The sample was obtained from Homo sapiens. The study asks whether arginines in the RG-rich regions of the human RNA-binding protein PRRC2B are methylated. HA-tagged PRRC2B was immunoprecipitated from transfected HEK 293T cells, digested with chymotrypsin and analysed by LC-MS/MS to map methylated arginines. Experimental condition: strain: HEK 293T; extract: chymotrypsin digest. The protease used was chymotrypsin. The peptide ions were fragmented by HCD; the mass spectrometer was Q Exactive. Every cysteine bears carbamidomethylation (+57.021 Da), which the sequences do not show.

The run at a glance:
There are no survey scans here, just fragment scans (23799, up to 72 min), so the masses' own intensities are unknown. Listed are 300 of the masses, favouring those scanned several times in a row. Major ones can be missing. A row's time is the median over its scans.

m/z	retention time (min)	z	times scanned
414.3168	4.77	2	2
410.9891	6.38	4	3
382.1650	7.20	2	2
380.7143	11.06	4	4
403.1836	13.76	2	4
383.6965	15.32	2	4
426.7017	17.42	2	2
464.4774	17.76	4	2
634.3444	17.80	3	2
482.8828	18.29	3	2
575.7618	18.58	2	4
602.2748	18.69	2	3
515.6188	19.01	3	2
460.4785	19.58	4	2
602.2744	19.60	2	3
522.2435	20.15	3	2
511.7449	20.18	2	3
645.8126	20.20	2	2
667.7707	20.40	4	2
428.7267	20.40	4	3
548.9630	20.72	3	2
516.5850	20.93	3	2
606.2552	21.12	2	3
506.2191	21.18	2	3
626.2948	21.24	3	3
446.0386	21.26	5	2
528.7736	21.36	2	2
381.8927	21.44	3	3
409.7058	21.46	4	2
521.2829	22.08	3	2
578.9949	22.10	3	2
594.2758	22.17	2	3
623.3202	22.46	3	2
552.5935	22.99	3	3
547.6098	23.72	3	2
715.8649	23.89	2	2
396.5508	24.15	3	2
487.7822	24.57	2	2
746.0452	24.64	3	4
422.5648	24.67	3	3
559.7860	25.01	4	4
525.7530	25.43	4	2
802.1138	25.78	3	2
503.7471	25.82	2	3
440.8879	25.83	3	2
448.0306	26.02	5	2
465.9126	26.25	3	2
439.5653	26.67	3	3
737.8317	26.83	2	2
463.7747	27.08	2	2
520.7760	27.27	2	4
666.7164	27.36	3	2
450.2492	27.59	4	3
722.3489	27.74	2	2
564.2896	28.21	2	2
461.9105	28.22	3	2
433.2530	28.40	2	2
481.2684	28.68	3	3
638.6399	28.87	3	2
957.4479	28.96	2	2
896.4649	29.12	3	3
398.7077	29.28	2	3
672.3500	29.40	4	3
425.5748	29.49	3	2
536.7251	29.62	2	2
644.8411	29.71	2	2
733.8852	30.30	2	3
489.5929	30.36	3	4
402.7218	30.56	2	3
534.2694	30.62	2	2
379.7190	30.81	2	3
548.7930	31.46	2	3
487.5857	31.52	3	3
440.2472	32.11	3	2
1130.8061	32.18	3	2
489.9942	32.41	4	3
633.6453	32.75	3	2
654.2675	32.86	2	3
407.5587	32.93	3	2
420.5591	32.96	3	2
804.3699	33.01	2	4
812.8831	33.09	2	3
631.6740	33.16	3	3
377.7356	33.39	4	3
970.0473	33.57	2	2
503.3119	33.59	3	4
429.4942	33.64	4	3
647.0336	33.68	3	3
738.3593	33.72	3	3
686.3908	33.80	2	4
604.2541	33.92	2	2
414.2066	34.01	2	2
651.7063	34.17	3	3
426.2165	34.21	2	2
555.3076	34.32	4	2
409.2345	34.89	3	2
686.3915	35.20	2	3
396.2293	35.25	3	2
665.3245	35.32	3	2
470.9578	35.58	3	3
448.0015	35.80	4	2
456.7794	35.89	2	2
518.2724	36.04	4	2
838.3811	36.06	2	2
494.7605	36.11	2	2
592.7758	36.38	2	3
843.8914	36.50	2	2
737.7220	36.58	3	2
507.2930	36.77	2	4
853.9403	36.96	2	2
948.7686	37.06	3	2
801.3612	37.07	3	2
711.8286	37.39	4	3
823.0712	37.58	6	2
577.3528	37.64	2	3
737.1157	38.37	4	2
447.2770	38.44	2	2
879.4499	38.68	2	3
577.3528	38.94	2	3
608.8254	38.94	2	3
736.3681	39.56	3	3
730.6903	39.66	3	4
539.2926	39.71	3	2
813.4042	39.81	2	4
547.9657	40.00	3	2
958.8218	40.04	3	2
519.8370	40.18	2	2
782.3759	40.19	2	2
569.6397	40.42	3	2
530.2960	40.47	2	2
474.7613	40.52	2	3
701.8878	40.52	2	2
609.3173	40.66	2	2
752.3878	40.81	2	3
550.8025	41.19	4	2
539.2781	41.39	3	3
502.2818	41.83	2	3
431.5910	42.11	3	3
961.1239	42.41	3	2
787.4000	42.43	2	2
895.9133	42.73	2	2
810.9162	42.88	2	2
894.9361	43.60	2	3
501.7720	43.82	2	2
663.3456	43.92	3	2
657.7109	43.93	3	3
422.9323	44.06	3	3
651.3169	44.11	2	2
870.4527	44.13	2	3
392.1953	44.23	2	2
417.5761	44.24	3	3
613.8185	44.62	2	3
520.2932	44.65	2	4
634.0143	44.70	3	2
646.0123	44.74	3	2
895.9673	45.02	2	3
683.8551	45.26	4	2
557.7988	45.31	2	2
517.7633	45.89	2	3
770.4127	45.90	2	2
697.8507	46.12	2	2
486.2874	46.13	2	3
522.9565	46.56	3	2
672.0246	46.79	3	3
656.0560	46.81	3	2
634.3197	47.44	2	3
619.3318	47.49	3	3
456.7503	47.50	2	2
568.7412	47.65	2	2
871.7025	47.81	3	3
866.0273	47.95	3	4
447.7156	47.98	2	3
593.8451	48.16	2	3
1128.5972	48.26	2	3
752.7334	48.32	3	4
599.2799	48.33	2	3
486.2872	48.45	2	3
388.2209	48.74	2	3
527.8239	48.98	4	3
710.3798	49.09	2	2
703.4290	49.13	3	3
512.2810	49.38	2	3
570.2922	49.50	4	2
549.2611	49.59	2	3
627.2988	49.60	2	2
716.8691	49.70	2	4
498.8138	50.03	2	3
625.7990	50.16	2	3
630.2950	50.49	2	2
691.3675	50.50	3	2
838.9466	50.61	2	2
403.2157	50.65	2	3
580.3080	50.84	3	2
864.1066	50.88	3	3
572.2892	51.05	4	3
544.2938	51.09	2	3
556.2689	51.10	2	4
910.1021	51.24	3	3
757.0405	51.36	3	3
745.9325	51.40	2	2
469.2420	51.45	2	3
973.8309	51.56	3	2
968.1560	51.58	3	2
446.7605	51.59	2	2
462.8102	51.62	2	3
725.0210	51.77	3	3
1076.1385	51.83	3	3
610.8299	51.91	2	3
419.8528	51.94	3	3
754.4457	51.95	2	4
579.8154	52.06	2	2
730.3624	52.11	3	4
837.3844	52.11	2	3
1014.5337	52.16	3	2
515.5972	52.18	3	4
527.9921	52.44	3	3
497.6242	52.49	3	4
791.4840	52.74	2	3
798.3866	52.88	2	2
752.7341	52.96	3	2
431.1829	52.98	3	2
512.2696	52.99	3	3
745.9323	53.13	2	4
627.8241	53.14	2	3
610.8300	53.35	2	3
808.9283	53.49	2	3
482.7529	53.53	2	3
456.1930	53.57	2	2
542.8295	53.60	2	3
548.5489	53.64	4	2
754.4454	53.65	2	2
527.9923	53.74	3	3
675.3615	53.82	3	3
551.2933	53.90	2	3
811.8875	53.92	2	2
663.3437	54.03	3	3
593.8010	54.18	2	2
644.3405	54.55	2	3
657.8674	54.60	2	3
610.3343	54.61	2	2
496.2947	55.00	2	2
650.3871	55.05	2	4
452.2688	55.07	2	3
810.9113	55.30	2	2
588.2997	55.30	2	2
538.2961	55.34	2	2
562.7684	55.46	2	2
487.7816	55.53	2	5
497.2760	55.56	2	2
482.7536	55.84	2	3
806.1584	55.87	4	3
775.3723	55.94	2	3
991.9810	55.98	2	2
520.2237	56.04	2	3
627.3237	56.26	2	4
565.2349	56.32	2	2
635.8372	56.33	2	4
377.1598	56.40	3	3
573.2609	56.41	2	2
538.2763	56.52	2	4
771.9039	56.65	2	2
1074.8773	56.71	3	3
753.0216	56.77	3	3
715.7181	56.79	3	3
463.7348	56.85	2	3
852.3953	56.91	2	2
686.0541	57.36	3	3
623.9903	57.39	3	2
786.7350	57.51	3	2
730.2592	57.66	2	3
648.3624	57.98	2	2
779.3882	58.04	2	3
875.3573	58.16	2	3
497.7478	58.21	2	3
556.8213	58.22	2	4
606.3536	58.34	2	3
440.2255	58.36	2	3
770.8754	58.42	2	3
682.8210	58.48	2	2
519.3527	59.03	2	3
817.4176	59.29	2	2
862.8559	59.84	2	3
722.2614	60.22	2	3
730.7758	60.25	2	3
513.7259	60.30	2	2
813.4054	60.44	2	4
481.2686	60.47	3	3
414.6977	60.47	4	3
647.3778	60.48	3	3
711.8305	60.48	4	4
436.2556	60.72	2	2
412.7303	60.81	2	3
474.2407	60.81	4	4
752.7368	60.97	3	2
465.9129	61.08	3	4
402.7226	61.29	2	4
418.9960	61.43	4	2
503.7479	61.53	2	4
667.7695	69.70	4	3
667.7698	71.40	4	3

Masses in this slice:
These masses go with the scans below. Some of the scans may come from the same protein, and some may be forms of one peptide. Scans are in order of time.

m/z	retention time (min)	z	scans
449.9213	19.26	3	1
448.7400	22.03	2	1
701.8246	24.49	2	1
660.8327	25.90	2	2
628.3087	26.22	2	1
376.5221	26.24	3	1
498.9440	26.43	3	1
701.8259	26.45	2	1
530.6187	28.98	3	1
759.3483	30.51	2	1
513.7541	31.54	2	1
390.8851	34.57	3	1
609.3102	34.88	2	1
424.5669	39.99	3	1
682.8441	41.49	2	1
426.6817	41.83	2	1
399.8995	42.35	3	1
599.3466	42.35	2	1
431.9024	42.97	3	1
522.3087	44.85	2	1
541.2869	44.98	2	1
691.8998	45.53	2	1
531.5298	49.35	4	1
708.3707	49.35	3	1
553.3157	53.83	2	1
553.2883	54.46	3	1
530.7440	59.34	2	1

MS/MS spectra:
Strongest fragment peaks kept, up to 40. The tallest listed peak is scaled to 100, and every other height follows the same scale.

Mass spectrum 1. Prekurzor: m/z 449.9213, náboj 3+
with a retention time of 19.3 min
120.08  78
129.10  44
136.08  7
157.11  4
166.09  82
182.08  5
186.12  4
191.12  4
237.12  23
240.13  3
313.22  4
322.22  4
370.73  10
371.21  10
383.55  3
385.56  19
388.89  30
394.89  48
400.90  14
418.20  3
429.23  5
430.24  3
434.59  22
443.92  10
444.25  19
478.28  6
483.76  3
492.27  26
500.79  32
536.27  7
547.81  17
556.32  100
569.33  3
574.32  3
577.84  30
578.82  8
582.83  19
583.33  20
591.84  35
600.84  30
Candidate sequences:
1. RKIARDEGGKAF | 0.99
Annotation: b10^2 = 556.32, y1 = 166.09, imm F = 120.08, b11^2 = 591.84, b9^2 = 492.27, y2 = 237.12, b11-H2O^2+i = 583.33, b11-H2O^2 = 582.83, p-NH3^3 = 444.25, b10-NH3^2 = 547.81, p-H2O^3 = 443.92, b6^2 = 370.73, int(GK) = 186.12, b5^2 = 313.22, b9-NH3^2 = 483.76, y5^2 = 240.13

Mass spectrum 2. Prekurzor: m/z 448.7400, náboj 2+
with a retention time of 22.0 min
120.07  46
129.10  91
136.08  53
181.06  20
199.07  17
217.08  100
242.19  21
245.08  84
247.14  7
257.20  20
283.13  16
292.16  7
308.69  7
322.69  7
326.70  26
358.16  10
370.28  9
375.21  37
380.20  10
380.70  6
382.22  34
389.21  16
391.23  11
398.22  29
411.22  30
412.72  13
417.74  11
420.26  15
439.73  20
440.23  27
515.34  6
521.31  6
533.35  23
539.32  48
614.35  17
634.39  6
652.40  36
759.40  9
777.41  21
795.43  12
Candidate sequences:
1. DEIKKYT | 0.99
Annotation: a2 = 217.08, b2 = 245.08, imm Y = 136.08, y4 = 539.32, y1 = 120.07, y5 = 652.40, y6-H2O^2 = 382.22, y3 = 411.22, p-NH3^2 = 440.23, y5^2 = 326.70, int(IKKY) = 533.35, int(IK) = 242.19, b6 = 777.41, int(KK) = 257.20, p-H2O^2 = 439.73, b5 = 614.35, y2 = 283.13, b6^2 = 389.21, int(KKY) = 420.26, y6^2 = 391.23, b3 = 358.16, b6-H2O^2 = 380.20, b6-H2O = 759.40, int(IKK) = 370.28, int(KY) = 292.16, y4-H2O = 521.31, b6-NH3^2 = 380.70, y5-H2O = 634.39

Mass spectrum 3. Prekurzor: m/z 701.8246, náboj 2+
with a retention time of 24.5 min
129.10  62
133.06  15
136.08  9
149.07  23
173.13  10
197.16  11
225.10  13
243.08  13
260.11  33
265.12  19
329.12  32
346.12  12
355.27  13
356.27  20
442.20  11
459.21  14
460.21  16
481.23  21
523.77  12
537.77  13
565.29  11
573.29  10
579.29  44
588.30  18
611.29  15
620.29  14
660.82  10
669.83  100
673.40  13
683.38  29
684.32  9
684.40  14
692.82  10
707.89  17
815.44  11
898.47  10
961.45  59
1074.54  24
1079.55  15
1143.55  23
Candidate sequences:
1. MQSGRKGTDIM[+15.9949]Y | 0.80
Annotation: p-CH4SO^2 = 669.83, b9 = 961.45, b2 = 260.11, y2 = 329.12, b10 = 1074.54, y10 = 1143.55, b9^2 = 481.23, y2-CH4SO = 265.12, y10-CH4SO = 1079.55, b11^2 = 611.29, b2-NH3 = 243.08, b10^2 = 537.77, y3 = 442.20, p-H2O^2 = 692.82, imm Y = 136.08

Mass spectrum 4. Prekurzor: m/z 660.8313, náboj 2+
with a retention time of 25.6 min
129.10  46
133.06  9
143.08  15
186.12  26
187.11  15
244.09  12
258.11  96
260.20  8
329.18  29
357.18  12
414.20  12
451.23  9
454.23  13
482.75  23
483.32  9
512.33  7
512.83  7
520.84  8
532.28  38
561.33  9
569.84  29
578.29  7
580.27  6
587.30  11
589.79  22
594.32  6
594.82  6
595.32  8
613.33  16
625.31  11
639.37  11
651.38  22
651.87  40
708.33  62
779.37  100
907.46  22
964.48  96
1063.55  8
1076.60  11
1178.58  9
Candidate sequences:
1. AADVGKAGAEREF | 0.99
Annotation: y7 = 779.37, y9 = 964.48, b3 = 258.11, y6 = 708.33, y10^2 = 532.28, a4 = 329.18, int(GK) = 186.12, y9^2 = 482.75, y8 = 907.46, y11^2 = 589.79, b7 = 613.33, b2 = 143.08, y8^2 = 454.23, b4 = 357.18, b5 = 414.20, y12^2 = 625.31, y11 = 1178.58, y3 = 451.23, y10 = 1063.55, b7-H2O = 595.32, b12^2 = 578.29, y4 = 580.27

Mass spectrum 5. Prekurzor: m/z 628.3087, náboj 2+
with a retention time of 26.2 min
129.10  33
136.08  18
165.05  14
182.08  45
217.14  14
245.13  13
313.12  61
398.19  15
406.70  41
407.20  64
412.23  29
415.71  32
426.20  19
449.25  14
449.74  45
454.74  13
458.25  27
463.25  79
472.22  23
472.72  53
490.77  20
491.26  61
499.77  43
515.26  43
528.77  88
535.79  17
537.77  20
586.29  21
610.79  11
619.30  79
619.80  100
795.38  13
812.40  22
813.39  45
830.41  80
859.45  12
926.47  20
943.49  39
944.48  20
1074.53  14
Candidate sequences:
1. QSGRKGTDIMY | 0.85
Annotation: p-NH3^2 = 619.80, b10-H2O^2 = 528.77, b8 = 830.41, p-H2O^2 = 619.30, b9-H2O^2 = 463.25, b8-NH3^2 = 407.20, y2 = 313.12, y1 = 182.08, b8-NH3 = 813.39, b8-H2O^2 = 406.70, b9 = 943.49, b8^2 = 415.71, b8-H2O = 812.40, b9-NH3 = 926.47, b10^2 = 537.77, y3 = 426.20, imm Y = 136.08, int(IM-CO) = 217.14, b10 = 1074.53, int(IM) = 245.13

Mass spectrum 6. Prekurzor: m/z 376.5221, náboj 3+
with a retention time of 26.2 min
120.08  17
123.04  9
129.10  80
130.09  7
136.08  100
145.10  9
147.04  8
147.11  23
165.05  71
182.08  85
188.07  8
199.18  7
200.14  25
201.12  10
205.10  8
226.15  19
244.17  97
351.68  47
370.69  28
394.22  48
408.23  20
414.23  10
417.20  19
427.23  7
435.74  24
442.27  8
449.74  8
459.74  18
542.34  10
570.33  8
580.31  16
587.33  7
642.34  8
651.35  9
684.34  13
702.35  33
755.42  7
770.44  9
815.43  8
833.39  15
Relative to scan 5, the neutral mass is about 128.06 Da lighter. Shared peaks include scan 5's y1. Moved by the same mass, divided by the ion's charge: scan 5's b8 to 702.35 (b7 here), b8^2 to 351.68 (b7^2 here), b9 to 815.43 (b8 here).
Candidate sequences:
1. SGRKGTDIMY | 0.90
Annotation: imm Y = 136.08, y1 = 182.08, b7^2 = 351.68, b7 = 702.35, b8^2 = 408.23, b7-H2O = 684.34, b8 = 815.43, b6 = 587.33

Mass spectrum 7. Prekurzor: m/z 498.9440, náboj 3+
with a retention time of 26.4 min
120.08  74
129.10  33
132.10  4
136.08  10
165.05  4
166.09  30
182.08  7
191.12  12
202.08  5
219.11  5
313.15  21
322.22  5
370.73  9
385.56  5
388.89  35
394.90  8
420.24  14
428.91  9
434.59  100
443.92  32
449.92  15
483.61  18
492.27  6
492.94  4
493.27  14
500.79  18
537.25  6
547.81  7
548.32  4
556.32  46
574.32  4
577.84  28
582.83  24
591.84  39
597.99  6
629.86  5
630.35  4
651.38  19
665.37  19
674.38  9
Compared with scan 1, the neutral mass is about 147.07 Da heavier. The peaks in common include that scan's b6^2, b9^2, b10^2, b11^2 and y1.
Candidate sequences:
1. RKIARDEGGKAFF | 0.90
Annotation: imm F = 120.08, b10^2 = 556.32, b11^2 = 591.84, y1 = 166.09, b11-H2O^2 = 582.83, y2 = 313.15, b12^2 = 665.37, p-NH3^3 = 493.27, int(AF-CO) = 191.12, b6^2 = 370.73, b10-NH3^2 = 547.81, b9^2 = 492.27, int(AF) = 219.11, p-H2O^3 = 492.94

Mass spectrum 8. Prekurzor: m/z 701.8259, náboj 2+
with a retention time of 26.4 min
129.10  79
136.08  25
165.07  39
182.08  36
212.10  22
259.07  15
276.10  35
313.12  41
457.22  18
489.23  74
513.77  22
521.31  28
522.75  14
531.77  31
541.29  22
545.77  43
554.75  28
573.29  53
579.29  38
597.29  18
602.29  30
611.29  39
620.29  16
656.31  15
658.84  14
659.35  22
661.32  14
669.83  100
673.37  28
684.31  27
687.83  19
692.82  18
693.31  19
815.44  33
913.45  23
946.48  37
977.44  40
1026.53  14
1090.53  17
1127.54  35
Compared with scan 5, this peptide measures about 147.03 Da heavier. Recurring here: scan 5's y1 and y2. Moved by the same mass, divided by the ion's charge: that scan's b8 to 977.44 (b9 here), b8^2 to 489.23 (b9^2 here), b9 to 1090.53 (b10 here), b10^2 to 611.29 (b11^2 here).
Candidate sequences:
1. M[+15.9949]QSGRKGTDIMY | 0.90
Annotation: p-CH4SO^2 = 669.83, b9^2 = 489.23, b10^2 = 545.77, y2 = 313.12, b9 = 977.44, b11^2 = 611.29, y1 = 182.08, b2 = 276.10, y10 = 1127.54, b11-H2O^2 = 602.29, imm Y = 136.08, b9-CH4SO = 913.45, b2-CH4SO = 212.10, p-NH3^2 = 693.31, p-H2O^2 = 692.82, b10 = 1090.53, b2-NH3 = 259.07, b10-CH4SO = 1026.53

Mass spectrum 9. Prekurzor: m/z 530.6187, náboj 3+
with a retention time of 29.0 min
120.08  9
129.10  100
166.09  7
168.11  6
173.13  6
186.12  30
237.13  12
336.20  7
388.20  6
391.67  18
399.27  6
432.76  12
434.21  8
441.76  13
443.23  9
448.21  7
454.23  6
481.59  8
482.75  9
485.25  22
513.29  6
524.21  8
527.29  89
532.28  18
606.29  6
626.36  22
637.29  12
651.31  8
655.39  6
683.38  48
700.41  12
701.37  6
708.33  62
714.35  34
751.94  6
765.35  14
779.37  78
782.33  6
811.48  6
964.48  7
Relative to scan 4, this peptide measures about 269.19 Da heavier. Recurring here: that scan's y6, y7, y8^2, y9, y9^2 and y10^2. Moved by the same mass: that scan's b3 to 527.29 (b5 here), b4 to 626.36 (b6 here), b5 to 683.38 (b7 here).
Candidate sequences:
1. RLAADVGKAGAEREF | 0.99
Annotation: b5 = 527.29, y7 = 779.37, y6 = 708.33, b7 = 683.38, int(GK) = 186.12, b6 = 626.36, y10^2 = 532.28, b9^2 = 441.76, b9-H2O^2 = 432.76, y9^2 = 482.75, imm F = 120.08, y5 = 651.31, y1 = 166.09, y9 = 964.48, y8^2 = 454.23, b8 = 811.48, a7 = 655.39

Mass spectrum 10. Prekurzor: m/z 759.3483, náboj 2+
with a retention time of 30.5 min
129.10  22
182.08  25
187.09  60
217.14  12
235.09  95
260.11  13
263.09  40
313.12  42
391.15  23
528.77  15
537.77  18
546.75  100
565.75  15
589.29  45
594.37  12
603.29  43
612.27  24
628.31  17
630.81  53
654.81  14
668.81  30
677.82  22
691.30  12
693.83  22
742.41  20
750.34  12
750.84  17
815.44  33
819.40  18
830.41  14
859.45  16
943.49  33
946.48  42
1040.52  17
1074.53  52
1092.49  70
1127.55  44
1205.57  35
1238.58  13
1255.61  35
Against scan 5, the neutral mass is about 262.08 Da heavier. The peaks in common include that scan's y1 and y2. Moved by the same mass, divided by the ion's charge: that scan's b8 to 1092.49 (b10 here), b8^2 to 546.75 (b10^2 here), b9 to 1205.57 (b11 here), b10^2 to 668.81 (b12^2 here).
Candidate sequences:
1. MMQSGRKGTDIMY | 0.99
Annotation: b10^2 = 546.75, a2 = 235.09, b10 = 1092.49, y10 = 1127.55, b11^2 = 603.29, y2 = 313.12, b2 = 263.09, b11 = 1205.57, y11 = 1255.61, b12^2 = 668.81, y1 = 182.08, b3 = 391.15, y12^2 = 693.83, b7 = 819.40, y11^2 = 628.31, p-NH3^2 = 750.84, y9 = 1040.52, y11-NH3 = 1238.58, int(MQ) = 260.11, b6 = 691.30, p-H2O^2 = 750.34

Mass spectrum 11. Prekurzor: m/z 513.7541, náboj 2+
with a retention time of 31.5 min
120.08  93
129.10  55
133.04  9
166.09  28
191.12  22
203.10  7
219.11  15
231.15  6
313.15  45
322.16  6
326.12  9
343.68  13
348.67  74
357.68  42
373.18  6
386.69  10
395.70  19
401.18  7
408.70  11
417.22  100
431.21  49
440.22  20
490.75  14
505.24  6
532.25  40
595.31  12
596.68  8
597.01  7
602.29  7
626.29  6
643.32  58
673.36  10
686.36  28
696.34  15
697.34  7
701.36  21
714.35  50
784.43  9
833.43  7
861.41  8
Relative to scan 7, this peptide measures about 468.32 Da lighter. Recurring here: that scan's y1 and y2. Moved by the same mass, divided by the ion's charge: scan 7's b10^2 to 322.16 (b6^2 here), b11^2 to 357.68 (b7^2 here), b12^2 to 431.21 (b8^2 here).
Candidate sequences:
1. RDEGGKAFF | 0.99
Annotation: imm F = 120.08, b7-H2O^2 = 348.67, b6 = 643.32, b7 = 714.35, b8^2 = 431.21, y2 = 313.15, b7^2 = 357.68, y1 = 166.09, a7 = 686.36, int(AF-CO) = 191.12, b7-H2O = 696.34, int(AF) = 219.11, b8 = 861.41, a8 = 833.43, b3 = 401.18, p-NH3^2 = 505.24, b6^2 = 322.16, b6-NH3 = 626.29, a3 = 373.18

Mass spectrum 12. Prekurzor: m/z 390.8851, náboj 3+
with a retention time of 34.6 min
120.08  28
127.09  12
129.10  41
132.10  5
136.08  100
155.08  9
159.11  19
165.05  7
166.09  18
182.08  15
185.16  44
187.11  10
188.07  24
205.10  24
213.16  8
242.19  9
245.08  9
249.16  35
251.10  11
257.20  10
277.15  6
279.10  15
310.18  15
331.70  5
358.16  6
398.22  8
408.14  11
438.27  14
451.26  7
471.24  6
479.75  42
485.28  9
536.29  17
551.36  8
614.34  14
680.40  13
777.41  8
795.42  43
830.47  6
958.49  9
Candidate sequences:
1. VLYDEIKKY | 0.99
Annotation: imm Y = 136.08, a2 = 185.16, y6 = 795.42, y7^2 = 479.75, int(LY-CO) = 249.16, y8^2 = 536.29, int(YD) = 279.10, y1 = 182.08, y2 = 310.18, y3 = 438.27, y5 = 680.40, int(YD-CO) = 251.10, int(YDE) = 408.14, int(KK) = 257.20, y7 = 958.49, int(DE) = 245.08, int(IK) = 242.19, y6^2 = 398.22, b2 = 213.16, y4 = 551.36, y6-H2O = 777.41, int(DEI) = 358.16, y7-NH3^2 = 471.24, int(LY) = 277.15, y5-H2O^2 = 331.70

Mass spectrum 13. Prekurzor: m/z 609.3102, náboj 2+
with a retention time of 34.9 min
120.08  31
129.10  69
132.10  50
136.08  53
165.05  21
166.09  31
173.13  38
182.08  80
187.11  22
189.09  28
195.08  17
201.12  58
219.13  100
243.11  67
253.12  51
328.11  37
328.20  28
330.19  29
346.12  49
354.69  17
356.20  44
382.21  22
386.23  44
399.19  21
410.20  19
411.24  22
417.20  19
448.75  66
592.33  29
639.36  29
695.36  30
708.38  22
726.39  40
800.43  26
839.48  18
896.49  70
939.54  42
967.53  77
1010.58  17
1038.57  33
Candidate sequences:
1. AGNLASGGAAGATSL | 0.60
Annotation: y2 = 219.13, b3 = 243.11, y2-H2O = 201.12, y1 = 132.10, b5-NH3 = 410.20

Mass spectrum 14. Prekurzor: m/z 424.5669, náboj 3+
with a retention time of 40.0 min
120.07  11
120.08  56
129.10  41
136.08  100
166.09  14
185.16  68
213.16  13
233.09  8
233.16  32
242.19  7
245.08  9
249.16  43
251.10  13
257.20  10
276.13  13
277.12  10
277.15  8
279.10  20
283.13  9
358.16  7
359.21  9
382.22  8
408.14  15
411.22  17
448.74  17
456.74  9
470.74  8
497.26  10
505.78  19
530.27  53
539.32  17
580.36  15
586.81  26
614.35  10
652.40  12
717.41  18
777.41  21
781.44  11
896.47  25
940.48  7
Compared with scan 12, this peptide measures about 101.05 Da heavier. Shared peaks include scan 12's b2. Moved by the same mass: scan 12's y1 to 283.13 (y2 here), y2 to 411.22 (y3 here), y3 to 539.32 (y4 here), y4 to 652.40 (y5 here), y5 to 781.44 (y6 here).
Candidate sequences:
1. VLYDEIKKYT | 0.99
Annotation: imm Y = 136.08, a2 = 185.16, y8^2 = 530.27, y9^2 = 586.81, y7 = 896.47, int(YD) = 279.10, y7^2 = 448.74, y4 = 539.32, y3 = 411.22, int(YDE) = 408.14, int(YD-CO) = 251.10, b2 = 213.16, y5 = 652.40, y1 = 120.07, y6 = 781.44, int(KK) = 257.20, y2 = 283.13, int(DE) = 245.08, y6-H2O^2 = 382.22, int(IK) = 242.19, int(DEI) = 358.16

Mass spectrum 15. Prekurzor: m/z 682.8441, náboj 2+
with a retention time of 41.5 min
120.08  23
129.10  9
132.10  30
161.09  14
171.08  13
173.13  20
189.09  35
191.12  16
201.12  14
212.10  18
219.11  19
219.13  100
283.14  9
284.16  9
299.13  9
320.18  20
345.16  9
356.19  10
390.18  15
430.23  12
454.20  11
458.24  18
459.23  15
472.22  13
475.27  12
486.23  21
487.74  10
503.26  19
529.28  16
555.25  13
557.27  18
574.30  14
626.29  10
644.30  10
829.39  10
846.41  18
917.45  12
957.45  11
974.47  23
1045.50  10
Candidate sequences:
1. FAGNLASGGAAGATSL | 0.99
Annotation: y2 = 219.13, int(TS) = 189.09, y1 = 132.10, b12 = 974.47, imm F = 120.08, b5-NH3 = 486.23, y3 = 320.18, b2 = 219.11, b5 = 503.26, b10 = 846.41, b6-NH3 = 557.27, a2 = 191.12, b4 = 390.18, y2-H2O = 201.12, b6 = 574.30, int(TS-CO) = 161.09, int(TS-H2O) = 171.08, a5 = 475.27, b11 = 917.45, y5-H2O = 430.23, b12-NH3 = 957.45, b13 = 1045.50, b10-NH3 = 829.39, b7-NH3 = 644.30, int(AGNL) = 356.19

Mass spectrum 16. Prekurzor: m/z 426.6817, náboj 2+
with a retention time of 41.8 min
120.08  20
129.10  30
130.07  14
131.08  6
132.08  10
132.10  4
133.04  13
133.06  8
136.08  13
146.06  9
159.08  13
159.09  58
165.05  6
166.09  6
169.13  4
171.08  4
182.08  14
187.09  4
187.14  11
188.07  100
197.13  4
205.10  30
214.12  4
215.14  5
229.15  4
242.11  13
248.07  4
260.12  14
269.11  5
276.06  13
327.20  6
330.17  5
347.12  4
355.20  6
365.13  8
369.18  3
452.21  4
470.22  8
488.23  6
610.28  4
Candidate sequences:
1. TGTLDCW | 0.95
Annotation: imm W = 159.09, y1 = 205.10, b3 = 260.12, b3-H2O = 242.11, b2 = 159.08, imm C(cam) = 133.04, y2 = 365.13, b5-H2O = 470.22, b4-H2O = 355.20, b5 = 488.23, a2 = 131.08, int(TLD) = 330.17, y2-H2O = 347.12, y1-H2O = 187.09

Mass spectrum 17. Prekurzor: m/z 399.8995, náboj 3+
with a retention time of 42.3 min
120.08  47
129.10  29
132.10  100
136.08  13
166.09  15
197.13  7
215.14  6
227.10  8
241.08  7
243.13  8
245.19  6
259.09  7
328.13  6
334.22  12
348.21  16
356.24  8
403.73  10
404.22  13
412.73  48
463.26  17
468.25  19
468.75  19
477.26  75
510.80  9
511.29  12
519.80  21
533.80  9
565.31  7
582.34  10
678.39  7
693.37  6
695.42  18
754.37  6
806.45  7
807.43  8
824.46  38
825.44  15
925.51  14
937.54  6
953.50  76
Candidate sequences:
1. KARPELEELL | 0.99
Annotation: y1 = 132.10, b8 = 953.50, b8^2 = 477.26, b7^2 = 412.73, b7 = 824.46, b8-H2O^2 = 468.25, b8-NH3^2 = 468.75, b6 = 695.42, b6^2 = 348.21, a8 = 925.51, b7-NH3^2 = 404.22, b5 = 582.34, b7-H2O^2 = 403.73, b9^2 = 533.80, int(PE) = 227.10, b7-NH3 = 807.43, int(EL) = 243.13, b3 = 356.24, int(EE-H2O) = 241.08, b7-H2O = 806.45, int(EE) = 259.09, b6-NH3 = 678.39, b5-NH3 = 565.31, int(EL-CO) = 215.14, y2 = 245.19

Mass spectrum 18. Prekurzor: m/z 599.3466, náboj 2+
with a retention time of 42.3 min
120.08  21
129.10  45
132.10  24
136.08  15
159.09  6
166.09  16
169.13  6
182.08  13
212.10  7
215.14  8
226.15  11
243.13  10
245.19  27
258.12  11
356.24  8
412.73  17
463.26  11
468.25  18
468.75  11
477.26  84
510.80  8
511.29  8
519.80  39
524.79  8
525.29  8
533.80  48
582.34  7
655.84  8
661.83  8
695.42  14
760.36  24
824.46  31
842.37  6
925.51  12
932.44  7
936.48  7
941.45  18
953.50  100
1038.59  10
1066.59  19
Same neutral mass as scan 17, in a different charge state and at about the same time. Recurring here: that scan's b6, b7, b7^2, b8, b8^2, b9^2, y1 and y2.
Candidate sequences:
1. KARPELEELL | 0.99
Annotation: b8 = 953.50, b8^2 = 477.26, b9^2 = 533.80, b7 = 824.46, y2 = 245.19, y1 = 132.10, b9 = 1066.59, b8-H2O^2 = 468.25, b7^2 = 412.73, b6 = 695.42, a8 = 925.51, b8-NH3^2 = 468.75, int(EL) = 243.13, a9 = 1038.59, b9-H2O^2+i = 525.29, b9-H2O^2 = 524.79, int(EL-CO) = 215.14, b3 = 356.24, b5 = 582.34, b8-NH3 = 936.48

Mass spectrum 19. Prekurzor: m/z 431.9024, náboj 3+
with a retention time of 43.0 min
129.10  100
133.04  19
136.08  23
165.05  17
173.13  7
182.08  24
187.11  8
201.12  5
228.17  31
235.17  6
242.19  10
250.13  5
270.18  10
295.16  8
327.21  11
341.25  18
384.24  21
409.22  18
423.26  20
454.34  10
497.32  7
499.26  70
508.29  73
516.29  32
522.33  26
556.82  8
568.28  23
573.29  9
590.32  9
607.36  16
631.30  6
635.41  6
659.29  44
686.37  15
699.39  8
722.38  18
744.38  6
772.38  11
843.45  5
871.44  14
Candidate sequences:
1. RGLGDCLVKIY | 0.99
Annotation: b5 = 499.26, b6 = 659.29, y4 = 522.33, y1 = 182.08, imm Y = 136.08, b4 = 384.24, y3 = 423.26, imm C(cam) = 133.04, int(LVK) = 341.25, b8 = 871.44, b3 = 327.21, b7 = 772.38, int(LVKI) = 454.34, y2 = 295.16, b10^2 = 556.82, y5 = 635.41, a7 = 744.38, a6 = 631.30, b5^2 = 250.13, a8 = 843.45

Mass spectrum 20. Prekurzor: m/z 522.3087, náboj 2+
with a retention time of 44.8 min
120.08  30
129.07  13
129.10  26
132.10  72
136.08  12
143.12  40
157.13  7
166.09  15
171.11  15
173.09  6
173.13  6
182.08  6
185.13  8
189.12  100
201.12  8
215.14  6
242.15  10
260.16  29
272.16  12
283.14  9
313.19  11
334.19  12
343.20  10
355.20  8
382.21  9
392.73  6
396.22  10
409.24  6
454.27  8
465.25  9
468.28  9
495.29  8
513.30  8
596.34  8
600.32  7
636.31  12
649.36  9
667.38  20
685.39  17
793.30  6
Candidate sequences:
1. IAQTVTAVAGL | 0.99
Annotation: y2 = 189.12, y1 = 132.10, y3 = 260.16, b7-H2O = 667.38, b7 = 685.39, y2-H2O = 171.11, int(AG) = 129.07, int(VTA) = 272.16, b3 = 313.19, y3-H2O = 242.15, b4-H2O = 396.22, int(TAVA) = 343.20, b2 = 185.13, b5-H2O = 495.29, int(TV) = 201.12, b6-H2O = 596.34, b5 = 513.30, a2 = 157.13, int(TA) = 173.09, int(TV-CO) = 173.13

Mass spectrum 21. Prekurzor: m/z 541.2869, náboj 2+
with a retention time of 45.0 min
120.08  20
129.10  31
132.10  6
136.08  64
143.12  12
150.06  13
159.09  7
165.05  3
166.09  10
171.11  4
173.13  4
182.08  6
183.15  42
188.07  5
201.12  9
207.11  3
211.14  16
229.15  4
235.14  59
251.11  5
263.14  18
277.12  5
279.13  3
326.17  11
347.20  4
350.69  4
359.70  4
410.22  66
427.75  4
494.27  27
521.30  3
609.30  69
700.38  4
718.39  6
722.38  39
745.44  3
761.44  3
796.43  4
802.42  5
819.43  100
Candidate sequences:
1. VYPLDFART | 0.99
Annotation: y7 = 819.43, y5 = 609.30, y7^2 = 410.22, imm Y = 136.08, a2 = 235.14, int(PL-CO) = 183.15, y6 = 722.38, y4 = 494.27, imm F = 120.08, b2 = 263.14, int(PL) = 211.14, int(PLD) = 326.17, int(PLDFAR) = 700.38, y3 = 347.20

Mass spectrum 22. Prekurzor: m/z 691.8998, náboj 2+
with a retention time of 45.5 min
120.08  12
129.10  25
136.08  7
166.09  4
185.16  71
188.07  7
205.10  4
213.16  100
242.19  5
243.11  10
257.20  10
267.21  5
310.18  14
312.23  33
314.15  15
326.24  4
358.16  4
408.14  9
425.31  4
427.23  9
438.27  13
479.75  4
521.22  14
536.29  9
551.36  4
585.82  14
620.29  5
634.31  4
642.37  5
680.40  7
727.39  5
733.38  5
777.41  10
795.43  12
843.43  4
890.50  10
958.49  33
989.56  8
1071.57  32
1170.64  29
Relative to scan 12, this peptide measures about 212.15 Da heavier. The peaks in common include that scan's y2, y3, y4, y5, y6, y7, y7^2 and y8^2.
Candidate sequences:
1. VLVLYDEIKKY | 0.99
Annotation: b2 = 213.16, a2 = 185.16, y7 = 958.49, b3 = 312.23, y8 = 1071.57, y9 = 1170.64, y2 = 310.18, y9^2 = 585.82, int(LYDE) = 521.22, y3 = 438.27, y6 = 795.43, y6-H2O = 777.41, int(KK) = 257.20, y8^2 = 536.29, int(YDE) = 408.14, imm Y = 136.08, y5 = 680.40, y10^2 = 642.37, int(IK) = 242.19, y4 = 551.36, y7^2 = 479.75, int(DEI) = 358.16, int(LVL) = 326.24, b4 = 425.31

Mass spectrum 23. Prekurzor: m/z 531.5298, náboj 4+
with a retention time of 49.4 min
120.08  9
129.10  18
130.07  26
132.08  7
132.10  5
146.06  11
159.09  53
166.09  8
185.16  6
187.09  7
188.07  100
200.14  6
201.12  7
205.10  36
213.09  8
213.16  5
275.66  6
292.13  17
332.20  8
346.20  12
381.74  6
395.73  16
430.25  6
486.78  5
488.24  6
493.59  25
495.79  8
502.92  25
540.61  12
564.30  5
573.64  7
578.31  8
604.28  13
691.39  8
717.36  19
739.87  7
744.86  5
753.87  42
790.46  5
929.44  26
Candidate sequences:
1. DTAKGMLPDPKNTHIVISW | 0.90
Annotation: imm W = 159.09, b14^2 = 753.87, y1 = 205.10, b9 = 929.44, b14^3 = 502.92, b7 = 717.36, y2 = 292.13, b6 = 604.28, b15^3 = 540.61, int(PKNTH) = 578.31, int(PD) = 213.09, int(PKNTHI) = 691.39, int(IS) = 201.12, b16^3 = 573.64, y1-H2O = 187.09, int(IV-CO) = 185.16, int(KGML) = 430.25, int(AK) = 200.14, int(IV) = 213.16, b14-H2O^2 = 744.86

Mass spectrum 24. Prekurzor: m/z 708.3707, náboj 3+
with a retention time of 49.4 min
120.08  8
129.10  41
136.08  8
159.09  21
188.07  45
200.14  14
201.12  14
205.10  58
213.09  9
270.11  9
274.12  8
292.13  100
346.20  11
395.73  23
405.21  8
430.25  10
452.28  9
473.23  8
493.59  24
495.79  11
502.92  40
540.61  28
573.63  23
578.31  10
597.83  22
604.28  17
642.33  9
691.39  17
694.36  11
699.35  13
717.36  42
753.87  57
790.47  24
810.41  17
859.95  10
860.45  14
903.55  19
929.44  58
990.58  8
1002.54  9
The same neutral mass as scan 23, in a different charge state and at about the same time. The peaks in common include that scan's b6, b7, b9, b14^2, y1 and y2.
Candidate sequences:
1. DTAKGMLPDPKNTHIVISW | 0.99
Annotation: y2 = 292.13, b9 = 929.44, y1 = 205.10, b14^2 = 753.87, b7 = 717.36, y10^2 = 597.83, imm W = 159.09, int(PKNTHI) = 691.39, b6 = 604.28, b15^2 = 810.41, int(AK) = 200.14, b16^2+i = 860.45, int(IS) = 201.12, b7-H2O = 699.35, b16^2 = 859.95, int(KGML) = 430.25, int(PKNTH) = 578.31, int(PD) = 213.09, b3-H2O = 270.11, y3 = 405.21, b5 = 473.23, y2-H2O = 274.12

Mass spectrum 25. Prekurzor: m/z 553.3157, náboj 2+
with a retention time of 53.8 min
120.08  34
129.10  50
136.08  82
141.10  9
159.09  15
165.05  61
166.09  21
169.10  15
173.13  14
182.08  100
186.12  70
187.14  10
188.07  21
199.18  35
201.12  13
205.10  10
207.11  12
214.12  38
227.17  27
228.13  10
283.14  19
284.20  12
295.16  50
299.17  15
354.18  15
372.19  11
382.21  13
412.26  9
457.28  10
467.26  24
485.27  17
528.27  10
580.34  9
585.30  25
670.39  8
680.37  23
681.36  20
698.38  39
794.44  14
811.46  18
Candidate sequences:
1. NVSVQGIIIY | 0.98
Annotation: y1 = 182.08, imm Y = 136.08, a2 = 186.12, y2 = 295.16, b7 = 698.38, b2 = 214.12, int(II-CO) = 199.18, int(II) = 227.17, b6 = 585.30, b7-H2O = 680.37, b7-NH3 = 681.36, b3-H2O = 283.14, b8 = 811.46, int(QGI) = 299.17, b8-NH3 = 794.44, b4-H2O = 382.21, int(GII) = 284.20, int(SVQG) = 372.19, b5 = 528.27, int(VQ) = 228.13, int(QGII) = 412.26, a7 = 670.39

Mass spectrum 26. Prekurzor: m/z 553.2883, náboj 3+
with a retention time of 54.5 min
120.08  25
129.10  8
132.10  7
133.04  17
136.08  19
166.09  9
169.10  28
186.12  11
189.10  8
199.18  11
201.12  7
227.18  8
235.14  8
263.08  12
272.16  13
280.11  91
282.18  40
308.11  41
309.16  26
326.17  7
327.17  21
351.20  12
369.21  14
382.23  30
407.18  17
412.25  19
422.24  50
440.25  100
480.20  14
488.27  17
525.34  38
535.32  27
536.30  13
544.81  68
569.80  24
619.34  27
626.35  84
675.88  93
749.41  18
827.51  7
Candidate sequences:
1. CFVYPLDFARTRL | 0.99
Annotation: y11^2 = 675.88, a2 = 280.11, y10^2 = 626.35, y9^2 = 544.81, b2 = 308.11, y6^2 = 382.23, imm F = 120.08, imm Y = 136.08, y12^2 = 749.41, b3 = 407.18, a1 = 133.04, y9-NH3^2 = 536.30, y3-H2O^2 = 186.12, y1 = 132.10, int(PLD) = 326.17

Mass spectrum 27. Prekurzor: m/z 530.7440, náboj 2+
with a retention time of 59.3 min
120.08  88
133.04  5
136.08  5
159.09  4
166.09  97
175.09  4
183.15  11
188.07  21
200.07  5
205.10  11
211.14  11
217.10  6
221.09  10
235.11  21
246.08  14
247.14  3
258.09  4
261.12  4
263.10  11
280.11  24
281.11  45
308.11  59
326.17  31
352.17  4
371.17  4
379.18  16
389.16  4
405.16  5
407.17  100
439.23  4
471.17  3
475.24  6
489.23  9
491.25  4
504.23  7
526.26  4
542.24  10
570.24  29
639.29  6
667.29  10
Candidate sequences:
1. CFVYPLDF | 0.99
Annotation: b3 = 407.17, y1 = 166.09, imm F = 120.08, b2 = 308.11, y2 = 281.11, int(PLD) = 326.17, b4 = 570.24, a2 = 280.11, a3 = 379.18, y2-H2O = 263.10, int(PL-CO) = 183.15, int(PL) = 211.14, b5 = 667.29, a4 = 542.24, int(YPLD) = 489.23, imm Y = 136.08, a1 = 133.04, y4 = 491.25, b3-H2O = 389.16, int(YP) = 261.12, int(FV) = 247.14

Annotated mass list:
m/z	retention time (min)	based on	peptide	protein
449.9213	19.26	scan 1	RKIARDEGGKAF	SLC25A5
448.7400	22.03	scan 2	DEIKKYT	SLC25A5 (or a close relative)
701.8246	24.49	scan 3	MQSGRKGTDIM[+15.9949]Y (uncertain)	SLC25A5, if the peptide is right
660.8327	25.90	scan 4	AADVGKAGAEREF	SLC25A5
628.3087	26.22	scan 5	QSGRKGTDIMY	SLC25A5
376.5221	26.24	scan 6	SGRKGTDIMY	SLC25A5
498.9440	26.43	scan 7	RKIARDEGGKAFF	SLC25A5
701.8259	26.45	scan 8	M[+15.9949]QSGRKGTDIMY	SLC25A5
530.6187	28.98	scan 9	RLAADVGKAGAEREF	SLC25A5
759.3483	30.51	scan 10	MMQSGRKGTDIMY	SLC25A5
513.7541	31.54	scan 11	RDEGGKAFF	SLC25A5 (or a close relative)
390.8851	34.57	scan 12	VLYDEIKKY	SLC25A5 (or a close relative)
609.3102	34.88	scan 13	AGNLASGGAAGATSL (uncertain)	SLC25A5 (or a close relative), if the peptide is right
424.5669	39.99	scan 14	VLYDEIKKYT	SLC25A5
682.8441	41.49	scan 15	FAGNLASGGAAGATSL	SLC25A5 (or a close relative)
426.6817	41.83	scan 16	TGTLDCW	SLC25A5
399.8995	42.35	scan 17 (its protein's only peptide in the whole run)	KARPELEELL	MRPL48 (rests on one peptide)
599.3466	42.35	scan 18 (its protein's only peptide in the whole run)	KARPELEELL	MRPL48 (rests on one peptide)
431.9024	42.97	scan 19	RGLGDCLVKIY	SLC25A5
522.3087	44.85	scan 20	IAQTVTAVAGL	SLC25A5
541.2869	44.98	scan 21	VYPLDFART	SLC25A5 (or a close relative)
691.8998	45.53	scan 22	VLVLYDEIKKY	SLC25A5 (or a close relative)
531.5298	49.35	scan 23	DTAKGMLPDPKNTHIVISW	SLC25A5
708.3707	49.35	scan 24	DTAKGMLPDPKNTHIVISW	SLC25A5
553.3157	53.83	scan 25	NVSVQGIIIY	SLC25A5 (or a close relative)
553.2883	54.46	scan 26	CFVYPLDFARTRL	SLC25A5 (or a close relative)
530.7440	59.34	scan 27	CFVYPLDF	SLC25A5 (or a close relative)

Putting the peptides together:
- Scans 1, 2, 4, 5, 6, 7, 8, 9, 10, 11, 12, 14, 15, 16, 19, 20, 21, 22, 23, 24, 25, 26 and 27: 22 peptides of ADP/ATP translocase 2 (SLC25A5, P05141). These scans cover residues 113-165, 178-187, 196-214, 216-226, 239-271 and 287-298 of its 298 residues. 9 of the peptides could also come from a close relative. Scans 3 and 13 may belong here too.